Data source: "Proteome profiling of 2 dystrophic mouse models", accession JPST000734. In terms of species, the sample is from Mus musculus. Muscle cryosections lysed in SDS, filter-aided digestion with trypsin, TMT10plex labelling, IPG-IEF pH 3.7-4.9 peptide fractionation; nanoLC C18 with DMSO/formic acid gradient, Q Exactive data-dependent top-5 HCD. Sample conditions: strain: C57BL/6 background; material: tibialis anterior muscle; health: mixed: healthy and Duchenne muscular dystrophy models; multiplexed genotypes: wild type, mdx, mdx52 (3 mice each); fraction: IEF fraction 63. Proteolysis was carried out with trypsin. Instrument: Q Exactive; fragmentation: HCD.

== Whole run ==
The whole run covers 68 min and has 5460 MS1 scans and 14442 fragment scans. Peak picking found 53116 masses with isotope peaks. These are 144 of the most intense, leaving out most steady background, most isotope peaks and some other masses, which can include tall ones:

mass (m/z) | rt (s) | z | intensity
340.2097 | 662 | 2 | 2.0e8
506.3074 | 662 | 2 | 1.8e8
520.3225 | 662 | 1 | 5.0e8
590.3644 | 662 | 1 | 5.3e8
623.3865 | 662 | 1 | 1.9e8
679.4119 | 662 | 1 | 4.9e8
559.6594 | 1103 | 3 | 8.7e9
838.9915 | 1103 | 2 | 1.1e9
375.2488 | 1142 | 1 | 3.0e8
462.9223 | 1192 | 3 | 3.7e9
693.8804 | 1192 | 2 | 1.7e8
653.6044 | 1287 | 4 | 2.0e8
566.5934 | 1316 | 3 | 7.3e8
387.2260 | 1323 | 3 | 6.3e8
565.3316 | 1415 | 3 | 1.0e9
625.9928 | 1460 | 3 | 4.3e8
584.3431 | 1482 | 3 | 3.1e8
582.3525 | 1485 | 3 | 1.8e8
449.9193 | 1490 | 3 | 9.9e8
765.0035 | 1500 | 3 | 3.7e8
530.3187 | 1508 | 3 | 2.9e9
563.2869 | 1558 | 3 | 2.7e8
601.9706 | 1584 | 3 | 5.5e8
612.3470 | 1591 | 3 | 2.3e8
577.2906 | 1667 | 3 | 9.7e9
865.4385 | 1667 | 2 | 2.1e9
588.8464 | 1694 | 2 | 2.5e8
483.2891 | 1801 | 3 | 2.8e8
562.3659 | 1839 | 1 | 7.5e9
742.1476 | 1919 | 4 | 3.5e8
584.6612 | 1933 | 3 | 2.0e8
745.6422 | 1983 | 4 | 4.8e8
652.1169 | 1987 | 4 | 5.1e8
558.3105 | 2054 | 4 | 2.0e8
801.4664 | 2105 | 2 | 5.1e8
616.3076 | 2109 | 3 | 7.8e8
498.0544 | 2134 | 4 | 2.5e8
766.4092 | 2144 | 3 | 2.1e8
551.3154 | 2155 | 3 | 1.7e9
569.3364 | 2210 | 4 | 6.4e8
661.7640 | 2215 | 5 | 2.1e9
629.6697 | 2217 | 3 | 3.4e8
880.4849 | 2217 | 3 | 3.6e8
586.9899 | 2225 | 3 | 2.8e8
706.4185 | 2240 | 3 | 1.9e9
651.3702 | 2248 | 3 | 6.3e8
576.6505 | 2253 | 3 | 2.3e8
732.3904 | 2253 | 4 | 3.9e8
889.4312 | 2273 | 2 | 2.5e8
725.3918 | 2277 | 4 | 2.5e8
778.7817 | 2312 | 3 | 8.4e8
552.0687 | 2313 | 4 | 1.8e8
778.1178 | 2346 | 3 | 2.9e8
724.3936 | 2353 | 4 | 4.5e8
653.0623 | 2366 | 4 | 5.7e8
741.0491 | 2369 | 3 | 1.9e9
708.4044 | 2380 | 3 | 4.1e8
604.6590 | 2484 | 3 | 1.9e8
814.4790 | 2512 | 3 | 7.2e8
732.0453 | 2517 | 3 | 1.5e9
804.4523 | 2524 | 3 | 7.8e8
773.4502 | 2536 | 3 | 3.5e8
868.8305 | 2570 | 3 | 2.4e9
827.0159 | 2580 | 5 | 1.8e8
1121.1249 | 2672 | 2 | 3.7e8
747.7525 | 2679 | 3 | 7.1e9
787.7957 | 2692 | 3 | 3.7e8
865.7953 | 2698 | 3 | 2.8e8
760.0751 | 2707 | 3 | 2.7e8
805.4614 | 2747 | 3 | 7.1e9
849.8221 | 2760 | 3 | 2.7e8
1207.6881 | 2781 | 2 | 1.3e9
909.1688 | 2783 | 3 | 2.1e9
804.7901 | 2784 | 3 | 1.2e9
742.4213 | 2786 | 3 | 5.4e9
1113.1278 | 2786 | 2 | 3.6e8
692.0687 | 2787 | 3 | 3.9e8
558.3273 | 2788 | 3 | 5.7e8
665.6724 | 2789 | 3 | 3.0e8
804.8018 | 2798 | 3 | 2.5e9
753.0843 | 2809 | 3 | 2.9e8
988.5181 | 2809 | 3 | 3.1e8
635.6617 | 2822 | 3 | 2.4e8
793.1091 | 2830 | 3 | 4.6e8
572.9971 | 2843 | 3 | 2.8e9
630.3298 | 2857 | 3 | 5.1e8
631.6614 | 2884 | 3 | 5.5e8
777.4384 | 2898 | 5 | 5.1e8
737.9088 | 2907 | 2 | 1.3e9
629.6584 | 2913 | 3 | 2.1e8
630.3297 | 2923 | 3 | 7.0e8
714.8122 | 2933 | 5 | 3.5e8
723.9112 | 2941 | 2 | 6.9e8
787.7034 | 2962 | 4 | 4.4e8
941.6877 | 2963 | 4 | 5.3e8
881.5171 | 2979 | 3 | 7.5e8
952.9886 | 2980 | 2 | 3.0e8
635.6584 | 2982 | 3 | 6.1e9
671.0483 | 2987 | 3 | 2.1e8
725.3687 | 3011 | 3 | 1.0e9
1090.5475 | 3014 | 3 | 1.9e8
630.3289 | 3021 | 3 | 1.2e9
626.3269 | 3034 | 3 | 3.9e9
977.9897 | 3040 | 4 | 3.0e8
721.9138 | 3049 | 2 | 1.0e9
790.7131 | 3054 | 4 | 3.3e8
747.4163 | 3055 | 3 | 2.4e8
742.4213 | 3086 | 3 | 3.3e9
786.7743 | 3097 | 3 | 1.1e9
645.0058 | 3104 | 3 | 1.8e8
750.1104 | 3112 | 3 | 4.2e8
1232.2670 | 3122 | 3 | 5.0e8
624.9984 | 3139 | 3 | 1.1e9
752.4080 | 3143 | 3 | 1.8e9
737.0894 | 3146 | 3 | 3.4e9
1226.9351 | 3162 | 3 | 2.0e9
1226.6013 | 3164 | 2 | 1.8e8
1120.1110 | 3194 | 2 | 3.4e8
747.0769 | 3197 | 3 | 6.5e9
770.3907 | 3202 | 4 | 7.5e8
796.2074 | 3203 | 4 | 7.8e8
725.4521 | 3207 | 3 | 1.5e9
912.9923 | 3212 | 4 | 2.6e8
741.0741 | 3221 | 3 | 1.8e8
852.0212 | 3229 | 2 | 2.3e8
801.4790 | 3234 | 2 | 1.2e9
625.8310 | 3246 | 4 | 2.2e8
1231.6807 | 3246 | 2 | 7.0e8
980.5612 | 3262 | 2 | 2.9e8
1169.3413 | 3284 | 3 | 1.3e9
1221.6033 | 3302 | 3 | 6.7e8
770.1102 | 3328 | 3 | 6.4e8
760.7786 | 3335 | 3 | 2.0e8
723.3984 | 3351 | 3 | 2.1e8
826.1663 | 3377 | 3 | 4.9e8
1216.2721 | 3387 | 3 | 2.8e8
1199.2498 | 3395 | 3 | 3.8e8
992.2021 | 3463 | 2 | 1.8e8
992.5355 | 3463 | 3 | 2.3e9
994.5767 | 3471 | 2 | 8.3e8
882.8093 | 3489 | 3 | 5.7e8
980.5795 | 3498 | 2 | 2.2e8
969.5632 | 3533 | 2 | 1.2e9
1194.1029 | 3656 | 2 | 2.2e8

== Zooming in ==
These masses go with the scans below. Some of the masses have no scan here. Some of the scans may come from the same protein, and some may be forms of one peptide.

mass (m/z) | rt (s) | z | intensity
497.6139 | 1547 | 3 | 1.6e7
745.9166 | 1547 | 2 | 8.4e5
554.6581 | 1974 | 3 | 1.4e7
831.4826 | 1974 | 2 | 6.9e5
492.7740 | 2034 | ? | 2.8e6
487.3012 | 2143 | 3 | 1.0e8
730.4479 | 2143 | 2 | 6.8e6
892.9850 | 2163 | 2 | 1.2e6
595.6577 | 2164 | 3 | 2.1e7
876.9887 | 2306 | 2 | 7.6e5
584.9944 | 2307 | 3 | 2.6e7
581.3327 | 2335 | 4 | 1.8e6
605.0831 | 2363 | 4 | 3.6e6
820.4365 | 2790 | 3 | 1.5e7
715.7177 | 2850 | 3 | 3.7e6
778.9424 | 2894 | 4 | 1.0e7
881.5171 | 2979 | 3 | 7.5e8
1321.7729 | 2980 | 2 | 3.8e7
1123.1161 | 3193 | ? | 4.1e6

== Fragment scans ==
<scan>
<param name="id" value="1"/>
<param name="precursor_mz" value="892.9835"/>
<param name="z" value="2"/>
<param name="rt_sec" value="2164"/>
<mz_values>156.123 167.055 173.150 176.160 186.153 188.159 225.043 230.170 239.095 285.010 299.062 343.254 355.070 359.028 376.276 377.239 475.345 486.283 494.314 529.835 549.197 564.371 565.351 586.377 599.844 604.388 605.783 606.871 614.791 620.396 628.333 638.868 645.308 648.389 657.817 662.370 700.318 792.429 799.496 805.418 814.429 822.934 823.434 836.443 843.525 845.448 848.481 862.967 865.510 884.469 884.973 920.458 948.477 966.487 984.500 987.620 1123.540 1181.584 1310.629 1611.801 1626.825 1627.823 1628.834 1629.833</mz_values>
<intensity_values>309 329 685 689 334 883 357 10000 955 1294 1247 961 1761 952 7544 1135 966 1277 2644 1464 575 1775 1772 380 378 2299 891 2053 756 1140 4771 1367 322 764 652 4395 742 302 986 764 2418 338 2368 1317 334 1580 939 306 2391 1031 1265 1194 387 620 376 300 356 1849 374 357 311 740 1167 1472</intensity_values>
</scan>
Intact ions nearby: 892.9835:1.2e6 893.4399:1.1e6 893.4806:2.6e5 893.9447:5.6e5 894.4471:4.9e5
Fragment assignments:
376.276  y1 +K(+229.16)
475.345  y2 +V
604.388  y3 +E
1123.540  y7
343.254  b1 +(+229.16)-L
848.481  b5
1181.584  b7 +W(+31.99)D
1310.629  b8 +E
586.377  y3-H2O
920.458  y5-NH3
884.469  parent-NH3(2+)
230.170  cleaved tag
884.973  parent-NH3(2+) iso1
Assignment: (+229.16)-LYREGW(+31.99)DEVK(+229.16) - very likely
Source protein: Nebulin (Neb, A0A571BF58)

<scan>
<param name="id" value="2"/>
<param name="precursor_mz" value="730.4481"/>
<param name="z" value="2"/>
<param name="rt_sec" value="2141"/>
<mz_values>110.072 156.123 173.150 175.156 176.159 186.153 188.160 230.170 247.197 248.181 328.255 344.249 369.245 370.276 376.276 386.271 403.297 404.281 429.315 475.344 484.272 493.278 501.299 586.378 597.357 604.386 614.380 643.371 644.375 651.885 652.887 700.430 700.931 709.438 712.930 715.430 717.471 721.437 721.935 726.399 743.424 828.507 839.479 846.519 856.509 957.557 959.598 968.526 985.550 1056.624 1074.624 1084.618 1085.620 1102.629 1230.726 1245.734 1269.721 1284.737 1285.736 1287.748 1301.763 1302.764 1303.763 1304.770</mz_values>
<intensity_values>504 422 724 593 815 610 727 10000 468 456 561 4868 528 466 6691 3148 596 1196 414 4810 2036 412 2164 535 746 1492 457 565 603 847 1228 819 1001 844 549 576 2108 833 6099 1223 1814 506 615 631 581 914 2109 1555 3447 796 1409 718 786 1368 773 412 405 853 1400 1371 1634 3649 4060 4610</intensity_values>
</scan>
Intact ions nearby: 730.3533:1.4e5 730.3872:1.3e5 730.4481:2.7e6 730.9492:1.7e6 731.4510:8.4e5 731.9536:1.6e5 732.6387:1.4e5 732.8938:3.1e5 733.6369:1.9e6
Fragment assignments:
376.276  y1 +K(+229.16)
475.344  y2 +V
604.386  y3 +E
717.471  y4 +L
846.519  y5 +E
959.598  y6 +L
1074.624  y7 +D
386.271  b1 +(+229.16)-R
501.299  b2 +D
614.380  b3 +L
743.424  b4 +E
856.509  b5 +L
985.550  b6 +E
493.278  b6(2+)
1084.618  b7 +V
586.378  y3-H2O
828.507  y5-H2O
484.272  b2-NH3
597.357  b3-NH3
726.399  b4-NH3
839.479  b5-NH3
968.526  b6-NH3
715.430  a4
957.557  a6
1056.624  a7
721.437  parent-H2O(2+)
721.935  parent-NH3(2+)
230.170  cleaved tag
1085.620  b7 iso1
Assignment: (+229.16)-RDLELEVK(+229.16) - near certain
Source protein: Nebulin (Neb, A0A571BF58)

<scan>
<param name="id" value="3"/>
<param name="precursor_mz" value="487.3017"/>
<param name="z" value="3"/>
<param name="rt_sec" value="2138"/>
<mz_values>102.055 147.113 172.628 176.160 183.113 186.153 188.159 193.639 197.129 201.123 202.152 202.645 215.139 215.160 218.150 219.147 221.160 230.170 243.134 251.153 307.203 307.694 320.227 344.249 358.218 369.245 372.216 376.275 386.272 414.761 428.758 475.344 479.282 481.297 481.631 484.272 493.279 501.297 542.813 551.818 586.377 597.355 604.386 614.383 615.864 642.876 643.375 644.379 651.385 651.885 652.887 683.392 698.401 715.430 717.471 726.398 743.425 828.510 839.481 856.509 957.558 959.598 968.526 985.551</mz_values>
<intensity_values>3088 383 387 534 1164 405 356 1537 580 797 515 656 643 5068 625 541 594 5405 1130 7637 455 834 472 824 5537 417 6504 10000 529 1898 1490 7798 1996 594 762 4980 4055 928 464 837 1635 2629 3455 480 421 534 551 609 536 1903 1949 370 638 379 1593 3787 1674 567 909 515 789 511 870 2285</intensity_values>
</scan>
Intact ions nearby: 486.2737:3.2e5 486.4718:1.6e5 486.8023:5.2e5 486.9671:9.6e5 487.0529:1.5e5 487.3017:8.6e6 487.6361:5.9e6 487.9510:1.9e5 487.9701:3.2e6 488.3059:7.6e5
Same neutral mass as scan 2, in a different charge state and at about the same time. Recurring here: that scan's b5, b6, b6(2+), y1, y2, y3, y4 and y6.
Fragment assignments:
376.275  y1 +K(+229.16)
475.344  y2 +V
604.386  y3 +E
717.471  y4 +L
959.598  y6 +LE
386.272  b1 +(+229.16)-R
193.639  b1(2+)
501.297  b2 +D
251.153  b2(2+)
614.383  b3 +L
307.694  b3(2+)
743.425  b4 +E
372.216  b4(2+)
856.509  b5 +L
428.758  b5(2+)
985.551  b6 +E
493.279  b6(2+)
542.813  b7(2+) +V
586.377  y3-H2O
828.510  y5-H2O
484.272  b2-NH3
597.355  b3-NH3
726.398  b4-NH3
839.481  b5-NH3
968.526  b6-NH3
715.430  a4
957.558  a6
481.297  parent-H2O(3+)
215.139  internal-LE-CO
243.134  internal-LE
102.055  imm(E)
230.170  cleaved tag
481.631  parent-H2O(3+) iso1
Assignment: (+229.16)-RDLELEVK(+229.16) - near certain
Source protein: Nebulin (Neb, A0A571BF58)

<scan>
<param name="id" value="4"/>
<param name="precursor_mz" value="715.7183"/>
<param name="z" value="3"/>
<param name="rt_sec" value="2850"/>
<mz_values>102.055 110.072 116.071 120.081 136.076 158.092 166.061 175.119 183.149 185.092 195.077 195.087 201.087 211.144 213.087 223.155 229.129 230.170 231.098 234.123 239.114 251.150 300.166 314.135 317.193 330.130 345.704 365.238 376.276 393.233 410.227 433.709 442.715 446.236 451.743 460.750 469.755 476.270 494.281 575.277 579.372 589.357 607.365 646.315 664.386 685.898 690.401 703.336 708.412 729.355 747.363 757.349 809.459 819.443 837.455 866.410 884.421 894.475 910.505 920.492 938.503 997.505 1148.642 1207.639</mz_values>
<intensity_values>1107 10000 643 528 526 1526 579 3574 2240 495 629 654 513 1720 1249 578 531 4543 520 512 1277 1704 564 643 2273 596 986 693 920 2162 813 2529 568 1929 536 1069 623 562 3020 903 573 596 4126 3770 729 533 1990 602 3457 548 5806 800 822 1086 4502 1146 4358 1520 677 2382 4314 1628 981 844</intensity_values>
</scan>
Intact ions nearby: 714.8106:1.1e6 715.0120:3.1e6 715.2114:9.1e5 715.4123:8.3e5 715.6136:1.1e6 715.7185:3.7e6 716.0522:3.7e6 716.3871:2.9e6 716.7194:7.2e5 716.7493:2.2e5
Fragment assignments:
175.119  y1 +R
317.193  y3 +AA
446.236  y4 +E
575.277  y5 +Q(+0.98)
646.315  y6 +A
747.363  y7 +T
884.421  y8 +H
442.715  y8(2+)
997.505  y9 +L
1207.639  y11 +PL
393.233  b1 +(+229.16)-Y
494.281  b2 +T
607.365  b3 +L
708.412  b4 +T
837.455  b5 +E
938.503  b6 +T
1148.642  b8 +PL
158.092  y1-NH3
229.129  y2-NH3
300.166  y3-NH3
729.355  y7-H2O
866.410  y8-H2O
433.709  y8-H2O(2+)
476.270  b2-H2O
589.357  b3-H2O
690.401  b4-H2O
819.443  b5-H2O
920.492  b6-H2O
365.238  a1
579.372  a3
809.459  a5
910.505  a6
183.149  internal-PL-CO
201.087  internal-AQ(+0.98)
211.144  internal-PL
213.087  internal-TE-H2O
223.155  internal-LH-CO
231.098  internal-TE
239.114  internal-HT
251.150  internal-LH
330.130  internal-AQ(+0.98)E
102.055  imm(E)
110.072  imm(H)
136.076  imm(Y)
230.170  cleaved tag
Assignment: (+229.16)-YTLTETPLLHTAQ(+0.98)EAAR - near certain
Source protein: Nebulin (Neb, A0A571BF58)

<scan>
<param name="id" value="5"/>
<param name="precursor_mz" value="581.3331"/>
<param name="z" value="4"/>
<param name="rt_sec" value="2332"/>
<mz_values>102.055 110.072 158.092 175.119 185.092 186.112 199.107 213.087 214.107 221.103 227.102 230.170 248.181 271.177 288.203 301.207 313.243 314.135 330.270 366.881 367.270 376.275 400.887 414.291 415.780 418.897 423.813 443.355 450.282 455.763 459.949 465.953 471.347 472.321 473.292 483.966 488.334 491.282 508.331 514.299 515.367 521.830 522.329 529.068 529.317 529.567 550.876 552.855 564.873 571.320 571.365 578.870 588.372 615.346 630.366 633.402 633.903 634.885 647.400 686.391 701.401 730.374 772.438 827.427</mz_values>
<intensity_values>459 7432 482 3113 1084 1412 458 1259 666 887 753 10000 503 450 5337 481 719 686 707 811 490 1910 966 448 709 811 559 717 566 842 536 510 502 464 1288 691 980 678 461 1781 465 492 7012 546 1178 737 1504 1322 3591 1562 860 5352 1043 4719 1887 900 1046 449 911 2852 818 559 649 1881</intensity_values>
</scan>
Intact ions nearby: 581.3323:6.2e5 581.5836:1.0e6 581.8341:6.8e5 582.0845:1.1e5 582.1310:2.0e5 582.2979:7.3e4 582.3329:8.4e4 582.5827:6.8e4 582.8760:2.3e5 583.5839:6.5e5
Fragment assignments:
175.119  y1 +R
288.203  y2 +I
514.299  y4 +PE
615.346  y5 +T
730.374  y6 +D
827.427  y7 +P
571.365  b2 +(+229.16)-LK(+100.02)
686.391  b3 +D
522.329  b4(2+) +K(+229.16)
578.870  b5(2+) +I
647.400  b6(2+) +H
158.092  y1-NH3
271.177  y2-NH3
185.092  internal-PD-CO
199.107  internal-TP
213.087  internal-PD
227.102  internal-PE
314.135  internal-TPD
443.355  internal-K(+229.16)I-CO
471.347  internal-K(+229.16)I
473.292  internal-DK(+229.16)
701.401  internal-K(+100.02)DK(+229.16)
102.055  imm(E)
110.072  imm(H)
230.170  cleaved tag
Assignment: (+229.16)-LK(+100.02)DK(+229.16)IHTTPDTPEIR - very likely
Source protein: Nebulin (Neb, A0A571BF58)

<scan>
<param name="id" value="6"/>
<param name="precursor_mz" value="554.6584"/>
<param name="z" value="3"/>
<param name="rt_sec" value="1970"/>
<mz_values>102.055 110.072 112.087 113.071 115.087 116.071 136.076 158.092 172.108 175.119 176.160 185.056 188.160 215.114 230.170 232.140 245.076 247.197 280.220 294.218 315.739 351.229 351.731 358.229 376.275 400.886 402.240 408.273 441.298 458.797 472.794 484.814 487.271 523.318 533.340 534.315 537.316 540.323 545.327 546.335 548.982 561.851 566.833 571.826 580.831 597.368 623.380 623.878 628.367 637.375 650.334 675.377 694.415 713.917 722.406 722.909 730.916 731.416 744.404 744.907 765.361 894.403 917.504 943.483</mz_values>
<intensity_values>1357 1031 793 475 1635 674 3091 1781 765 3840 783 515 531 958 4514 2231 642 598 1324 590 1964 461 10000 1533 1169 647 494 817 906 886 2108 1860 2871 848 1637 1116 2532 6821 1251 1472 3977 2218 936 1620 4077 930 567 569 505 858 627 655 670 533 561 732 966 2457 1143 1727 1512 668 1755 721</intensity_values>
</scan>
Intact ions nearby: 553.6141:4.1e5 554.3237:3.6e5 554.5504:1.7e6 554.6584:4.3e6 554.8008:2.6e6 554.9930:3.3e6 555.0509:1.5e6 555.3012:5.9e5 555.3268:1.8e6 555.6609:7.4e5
Fragment assignments:
175.119  y1 +R
232.140  y2 +G
294.218  b1(2+) +(+229.16)-K(+229.16)
351.731  b2(2+) +D
408.273  b3(2+) +L
472.794  b4(2+) +E
537.316  b5(2+) +E
580.831  b6(2+) +S
637.375  b7(2+) +I
158.092  y1-NH3
215.114  y2-NH3
571.826  b6-H2O(2+)
628.367  b7-H2O(2+)
102.055  imm(E)
112.087  imm(R-NH3)
230.170  cleaved tag
Assignment: (+229.16)-K(+229.16)DLEESIRGR isolated at M+1 - very likely
Source protein: Nebulin (Neb, A0A571BF58)

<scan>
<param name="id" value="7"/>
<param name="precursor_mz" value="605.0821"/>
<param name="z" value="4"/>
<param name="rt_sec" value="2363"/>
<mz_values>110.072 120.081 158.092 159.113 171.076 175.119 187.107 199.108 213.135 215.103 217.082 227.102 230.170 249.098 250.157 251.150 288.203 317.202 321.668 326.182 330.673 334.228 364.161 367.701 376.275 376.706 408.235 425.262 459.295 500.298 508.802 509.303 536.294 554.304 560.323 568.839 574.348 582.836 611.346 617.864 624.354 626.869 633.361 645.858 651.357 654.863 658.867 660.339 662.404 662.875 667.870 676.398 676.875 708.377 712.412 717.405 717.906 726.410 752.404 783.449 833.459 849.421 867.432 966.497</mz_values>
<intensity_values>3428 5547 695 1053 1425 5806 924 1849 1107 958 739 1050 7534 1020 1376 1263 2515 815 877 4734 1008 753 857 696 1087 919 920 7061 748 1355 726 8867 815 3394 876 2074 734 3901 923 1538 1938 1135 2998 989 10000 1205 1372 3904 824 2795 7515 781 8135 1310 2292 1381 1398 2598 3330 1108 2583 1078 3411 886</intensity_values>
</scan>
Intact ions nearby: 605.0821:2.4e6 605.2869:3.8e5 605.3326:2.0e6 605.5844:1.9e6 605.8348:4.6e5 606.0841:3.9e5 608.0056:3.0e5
Fragment assignments:
175.119  y1 +R
288.203  y2 +L
425.262  y3 +H
213.135  y3(2+)
554.304  y4 +E
651.357  y5 +P
326.182  y5(2+)
752.404  y6 +T
376.706  y6(2+)
867.432  y7 +D
966.497  y8 +V
317.202  b1 +(+229.16)-S
660.339  b3 +K(+100.02)D
330.673  b3(2+)
509.303  b4(2+) +K(+229.16)
582.836  b5(2+) +F
633.361  b6(2+) +T
676.875  b7(2+) +S
726.410  b8(2+) +V
833.459  b10(2+) +VD
158.092  y1-NH3
408.235  y3-NH3
536.294  y4-H2O
367.701  y6-H2O(2+)
849.421  y7-H2O
321.668  b3-H2O(2+)
500.298  b4-H2O(2+)
624.354  b6-H2O(2+)
667.870  b7-H2O(2+)
717.405  b8-H2O(2+)
159.113  internal-SV-CO
187.107  internal-SV
199.108  internal-TP
215.103  internal-VD
217.082  internal-DT
227.102  internal-PE
251.150  internal-HL
364.161  internal-PEH
110.072  imm(H)
120.081  imm(F)
230.170  cleaved tag
717.906  b8-H2O(2+) iso1
Assignment: (+229.16)-SK(+100.02)DK(+229.16)FTSVVDTPEHLR - very likely
Source protein: Nebulin (Neb, A0A571BF58)

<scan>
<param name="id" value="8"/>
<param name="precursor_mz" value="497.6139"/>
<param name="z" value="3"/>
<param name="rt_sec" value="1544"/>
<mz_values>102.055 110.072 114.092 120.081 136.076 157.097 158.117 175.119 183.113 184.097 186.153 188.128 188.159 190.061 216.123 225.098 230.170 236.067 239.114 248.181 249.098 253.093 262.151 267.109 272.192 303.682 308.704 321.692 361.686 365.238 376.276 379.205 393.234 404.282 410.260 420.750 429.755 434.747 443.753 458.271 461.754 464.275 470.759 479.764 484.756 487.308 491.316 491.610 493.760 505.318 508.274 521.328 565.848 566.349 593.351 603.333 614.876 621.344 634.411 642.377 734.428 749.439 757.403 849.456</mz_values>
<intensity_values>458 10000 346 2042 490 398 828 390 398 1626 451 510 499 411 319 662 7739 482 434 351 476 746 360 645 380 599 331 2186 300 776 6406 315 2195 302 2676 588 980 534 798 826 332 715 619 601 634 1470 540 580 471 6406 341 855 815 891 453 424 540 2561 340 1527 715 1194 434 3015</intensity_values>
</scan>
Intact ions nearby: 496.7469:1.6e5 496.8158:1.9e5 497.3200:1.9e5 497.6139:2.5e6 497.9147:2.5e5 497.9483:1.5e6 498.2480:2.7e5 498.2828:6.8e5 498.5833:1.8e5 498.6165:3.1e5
Fragment assignments:
376.276  y1 +K(+229.16)
505.318  y2 +E
642.377  y3 +H
321.692  y3(2+)
757.403  y4 +D
379.205  y4(2+)
393.234  b1 +(+229.16)-Y
621.344  b2 +K(+100.02)
734.428  b3 +L
849.456  b4 +D
493.760  b5(2+) +H
487.308  y2-H2O
603.333  b2-H2O
484.756  b5-H2O(2+)
365.238  a1
593.351  a2
491.610  parent-H2O(3+)
225.098  internal-DH-CO
239.114  internal-HE-CO
249.098  internal-HE-H2O
253.093  internal-DH
267.109  internal-HE
102.055  imm(E)
110.072  imm(H)
136.076  imm(Y)
230.170  cleaved tag
Assignment: (+229.16)-YK(+100.02)LDHEK(+229.16) - very likely
Source protein: Nebulin (Neb, A0A571BF58)

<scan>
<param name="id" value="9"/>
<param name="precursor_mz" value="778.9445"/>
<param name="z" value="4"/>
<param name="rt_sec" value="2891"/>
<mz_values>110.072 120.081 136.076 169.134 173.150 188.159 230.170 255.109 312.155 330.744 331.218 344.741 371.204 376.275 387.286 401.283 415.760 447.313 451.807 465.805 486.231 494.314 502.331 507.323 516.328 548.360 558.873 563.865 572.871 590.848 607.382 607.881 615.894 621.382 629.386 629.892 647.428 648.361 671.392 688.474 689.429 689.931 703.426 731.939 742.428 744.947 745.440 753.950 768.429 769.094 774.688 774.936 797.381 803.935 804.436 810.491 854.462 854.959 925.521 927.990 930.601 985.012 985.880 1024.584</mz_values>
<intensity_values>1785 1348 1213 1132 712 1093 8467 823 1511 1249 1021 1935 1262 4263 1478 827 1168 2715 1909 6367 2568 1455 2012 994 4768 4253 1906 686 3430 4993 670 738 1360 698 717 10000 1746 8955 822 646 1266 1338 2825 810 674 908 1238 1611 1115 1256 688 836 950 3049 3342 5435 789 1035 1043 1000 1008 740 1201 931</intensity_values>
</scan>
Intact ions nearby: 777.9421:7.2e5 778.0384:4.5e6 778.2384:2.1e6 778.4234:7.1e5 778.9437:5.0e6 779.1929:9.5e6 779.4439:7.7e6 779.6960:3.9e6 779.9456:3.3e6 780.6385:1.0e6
Fragment assignments:
376.275  y1 +K(+229.16)
447.313  y2 +A
548.360  y3 +T
647.428  y4 +V
810.491  y5 +Y
925.521  y6 +D
1024.584  y7 +V
590.848  y8(2+) +R
648.361  y9(2+) +D
803.935  y12(2+) +PVD
854.462  y13(2+) +T
927.990  y14(2+) +F
985.012  y15(2+) +N
331.218  b1 +(+229.16)-T
688.474  b2 +K(+229.16)
344.741  b2(2+)
401.283  b3(2+) +I
930.601  b4 +E
465.805  b4(2+)
516.328  b5(2+) +T
572.871  b6(2+) +L
629.892  b7(2+) +N
703.426  b8(2+) +F
753.950  b9(2+) +T
768.429  b16(3+)
507.323  b5-H2O(2+)
563.865  b6-H2O(2+)
621.382  b7-NH3(2+)
744.947  b9-H2O(2+)
745.440  b9-NH3(2+)
774.688  parent-NH3(4+)
312.155  internal-PVD
371.204  internal-DRV
486.231  internal-VDDR
120.081  imm(F)
136.076  imm(Y)
230.170  cleaved tag
774.936  parent-NH3(4+) iso1
804.436  y12(2+) iso1
854.959  y13(2+) iso1
Assignment: (+229.16)-TK(+229.16)IETLNFTPVDDRVDYVTAK(+229.16) - near certain
Source protein: Nebulin (Neb, A0A571BF58)

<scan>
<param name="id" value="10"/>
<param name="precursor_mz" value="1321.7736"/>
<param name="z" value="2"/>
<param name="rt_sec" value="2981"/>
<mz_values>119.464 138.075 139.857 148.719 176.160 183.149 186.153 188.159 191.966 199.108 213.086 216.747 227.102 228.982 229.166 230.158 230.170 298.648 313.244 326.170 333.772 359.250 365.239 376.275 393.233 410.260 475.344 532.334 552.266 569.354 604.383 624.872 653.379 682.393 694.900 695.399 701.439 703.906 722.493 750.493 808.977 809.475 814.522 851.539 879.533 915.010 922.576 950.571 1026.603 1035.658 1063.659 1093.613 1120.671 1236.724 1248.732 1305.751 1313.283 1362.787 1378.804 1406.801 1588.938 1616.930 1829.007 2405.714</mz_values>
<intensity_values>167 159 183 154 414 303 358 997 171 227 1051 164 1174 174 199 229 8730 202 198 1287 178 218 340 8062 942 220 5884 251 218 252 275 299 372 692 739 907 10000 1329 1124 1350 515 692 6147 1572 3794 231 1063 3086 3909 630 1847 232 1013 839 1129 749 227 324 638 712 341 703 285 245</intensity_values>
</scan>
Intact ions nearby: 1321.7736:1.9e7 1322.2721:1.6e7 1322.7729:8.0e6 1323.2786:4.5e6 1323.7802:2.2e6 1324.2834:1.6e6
Fragment assignments:
376.275  y1 +K(+229.16)
475.344  y2 +V
604.383  y3 +E
701.439  y4 +P
814.522  y5 +L
1026.603  y7 +PD
1236.724  y9 +PI
393.233  b1 +(+229.16)-Y
750.493  b2 +K(+229.16)
879.533  b3 +E
950.571  b4 +A
1063.659  b5 +I
1120.671  b6 +G
1248.732  b7 +Q
1305.751  b8 +G
1406.801  b9 +T
703.906  b9(2+)
1616.930  b11 +PI
808.977  b11(2+)
1829.007  b13 +PD
915.010  b13(2+)
359.250  y1-NH3
694.900  b9-H2O(2+)
695.399  b9-NH3(2+)
365.239  a1
722.493  a2
851.539  a3
922.576  a4
1035.658  a5
1378.804  a9
1588.938  a11
199.108  internal-TP
213.086  internal-PD
227.102  internal-PE
326.170  internal-IPD
552.266  internal-PDLPE
230.170  cleaved tag
809.475  b11(2+) iso1
Assignment: (+229.16)-YK(+229.16)EAIGQGTPIPDLPEVK(+229.16) - near certain
Source protein: Nebulin (Neb, A0A571BF58)

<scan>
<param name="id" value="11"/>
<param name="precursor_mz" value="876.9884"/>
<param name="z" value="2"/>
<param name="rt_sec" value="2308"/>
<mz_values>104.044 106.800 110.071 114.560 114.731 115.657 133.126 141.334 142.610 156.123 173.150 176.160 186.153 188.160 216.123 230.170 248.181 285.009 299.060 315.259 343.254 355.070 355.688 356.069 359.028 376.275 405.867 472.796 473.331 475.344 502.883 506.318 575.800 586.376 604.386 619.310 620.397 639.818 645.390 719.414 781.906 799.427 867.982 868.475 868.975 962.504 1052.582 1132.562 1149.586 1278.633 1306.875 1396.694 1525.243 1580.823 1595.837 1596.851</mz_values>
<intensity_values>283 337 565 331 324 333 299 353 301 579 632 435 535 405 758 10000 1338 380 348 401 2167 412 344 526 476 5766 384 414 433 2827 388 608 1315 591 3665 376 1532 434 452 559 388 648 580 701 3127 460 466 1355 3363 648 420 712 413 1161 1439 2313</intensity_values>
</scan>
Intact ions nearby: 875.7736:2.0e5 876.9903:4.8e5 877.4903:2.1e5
Against scan 1, the neutral mass is about 31.99 Da lighter. Shared peaks include that scan's b1, y1, y2 and y3. Moved by the same mass: scan 1's b7 to 1149.586, b8 to 1278.633.
Fragment assignments:
376.275  y1 +K(+229.16)
475.344  y2 +V
604.386  y3 +E
719.414  y4 +D
962.504  y6 +GW
343.254  b1 +(+229.16)-L
506.318  b2 +Y
1149.586  b7
1278.633  b8 +E
639.818  b8(2+)
586.376  y3-H2O
645.390  b3-NH3
1132.562  b7-NH3
315.259  a1
867.982  parent-H2O(2+)
868.475  parent-NH3(2+)
230.170  cleaved tag
Assignment: (+229.16)-LYREGWDEVK(+229.16) - near certain
Source protein: Nebulin (Neb, A0A571BF58)

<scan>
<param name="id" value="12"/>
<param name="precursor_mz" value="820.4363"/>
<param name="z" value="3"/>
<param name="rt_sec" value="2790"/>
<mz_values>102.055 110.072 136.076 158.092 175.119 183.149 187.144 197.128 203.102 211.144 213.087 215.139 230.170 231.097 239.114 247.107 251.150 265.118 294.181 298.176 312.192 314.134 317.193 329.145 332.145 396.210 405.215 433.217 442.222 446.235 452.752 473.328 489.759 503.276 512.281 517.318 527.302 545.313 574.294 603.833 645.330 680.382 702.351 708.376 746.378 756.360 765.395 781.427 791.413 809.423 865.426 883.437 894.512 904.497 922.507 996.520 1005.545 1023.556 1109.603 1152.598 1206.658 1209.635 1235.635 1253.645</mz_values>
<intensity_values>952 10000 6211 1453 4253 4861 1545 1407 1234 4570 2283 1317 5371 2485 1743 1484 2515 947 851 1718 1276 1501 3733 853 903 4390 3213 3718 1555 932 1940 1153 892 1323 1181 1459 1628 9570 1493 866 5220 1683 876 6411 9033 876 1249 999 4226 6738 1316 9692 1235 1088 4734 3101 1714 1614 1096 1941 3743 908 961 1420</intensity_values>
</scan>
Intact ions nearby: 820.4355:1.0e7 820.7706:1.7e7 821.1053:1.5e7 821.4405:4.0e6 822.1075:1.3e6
Relative to scan 4, the neutral mass is about 314.15 Da heavier. Recurring here: that scan's y1, y3 and y4.
Fragment assignments:
175.119  y1 +R
317.193  y3 +AA
446.235  y4 +E
574.294  y5 +Q
645.330  y6 +A
746.378  y7 +T
883.437  y8 +H
442.222  y8(2+)
996.520  y9 +L
1109.603  y10 +L
1206.658  y11 +P
603.833  y11(2+)
545.313  b2 +(+229.16)-SK(+100.02)
708.376  b3 +Y
809.423  b4 +T
405.215  b4(2+)
922.507  b5 +L
1023.556  b6 +T
512.281  b6(2+)
1152.598  b7 +E
1253.645  b8 +T
158.092  y1-NH3
865.426  y8-H2O
433.217  y8-H2O(2+)
489.759  y9-H2O(2+)
527.302  b2-H2O
791.413  b4-H2O
396.210  b4-H2O(2+)
904.497  b5-H2O
452.752  b5-H2O(2+)
1005.545  b6-H2O
503.276  b6-H2O(2+)
1235.635  b8-H2O
517.318  a2
680.382  a3
781.427  a4
894.512  a5
183.149  internal-PL-CO
187.144  internal-TL-CO
197.128  internal-TL-H2O
203.102  internal-TE-CO
211.144  internal-PL
213.087  internal-TE-H2O
215.139  internal-TL
231.097  internal-TE
239.114  internal-HT
247.107  internal-YT-H2O
251.150  internal-LH
265.118  internal-YT
294.181  internal-TPL-H2O
312.192  internal-TPL
314.134  internal-TET-H2O
329.145  internal-AQE
332.145  internal-TET
102.055  imm(E)
110.072  imm(H)
136.076  imm(Y)
230.170  cleaved tag
Assignment: (+229.16)-SK(+100.02)YTLTETPLLHTAQEAAR - very likely
Source protein: Nebulin (Neb, A0A571BF58)

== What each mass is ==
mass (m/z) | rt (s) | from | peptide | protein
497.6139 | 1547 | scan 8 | (+229.16)-YK(+100.02)LDHEK(+229.16) | Neb
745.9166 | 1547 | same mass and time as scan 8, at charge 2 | (+229.16)-YK(+100.02)LDHEK(+229.16) | Neb
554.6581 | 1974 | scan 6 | (+229.16)-K(+229.16)DLEESIRGR isolated at M+1 | Neb
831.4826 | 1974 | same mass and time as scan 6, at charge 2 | (+229.16)-K(+229.16)DLEESIRGR isolated at M+1 | Neb
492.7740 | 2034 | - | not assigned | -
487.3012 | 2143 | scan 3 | (+229.16)-RDLELEVK(+229.16) | Neb
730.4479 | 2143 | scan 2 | (+229.16)-RDLELEVK(+229.16) | Neb
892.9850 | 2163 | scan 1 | (+229.16)-LYREGW(+31.99)DEVK(+229.16) | Neb
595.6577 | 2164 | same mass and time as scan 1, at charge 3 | (+229.16)-LYREGW(+31.99)DEVK(+229.16) | Neb
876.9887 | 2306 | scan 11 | (+229.16)-LYREGWDEVK(+229.16) | Neb
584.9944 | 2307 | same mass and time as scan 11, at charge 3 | (+229.16)-LYREGWDEVK(+229.16) | Neb
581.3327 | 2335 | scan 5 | (+229.16)-LK(+100.02)DK(+229.16)IHTTPDTPEIR | Neb
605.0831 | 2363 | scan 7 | (+229.16)-SK(+100.02)DK(+229.16)FTSVVDTPEHLR | Neb
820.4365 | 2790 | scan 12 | (+229.16)-SK(+100.02)YTLTETPLLHTAQEAAR | Neb
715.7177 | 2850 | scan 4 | (+229.16)-YTLTETPLLHTAQ(+0.98)EAAR | Neb
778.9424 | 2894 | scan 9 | (+229.16)-TK(+229.16)IETLNFTPVDDRVDYVTAK(+229.16) | Neb
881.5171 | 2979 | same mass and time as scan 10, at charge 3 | (+229.16)-YK(+229.16)EAIGQGTPIPDLPEVK(+229.16) | Neb
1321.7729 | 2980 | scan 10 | (+229.16)-YK(+229.16)EAIGQGTPIPDLPEVK(+229.16) | Neb
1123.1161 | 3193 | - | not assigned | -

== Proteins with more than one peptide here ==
- Scans 1, 2, 3, 4, 5, 6, 7, 8, 9, 10, 11 and 12: 10 peptides of Nebulin (Neb, A0A571BF58). These scans cover residues 4696-4705, 4732-4738, 4873-4893, 4913-4931, 5752-5766, 6207-6222, 6735-6744, 6772-6779 and 6944-6961 of its 7523 residues.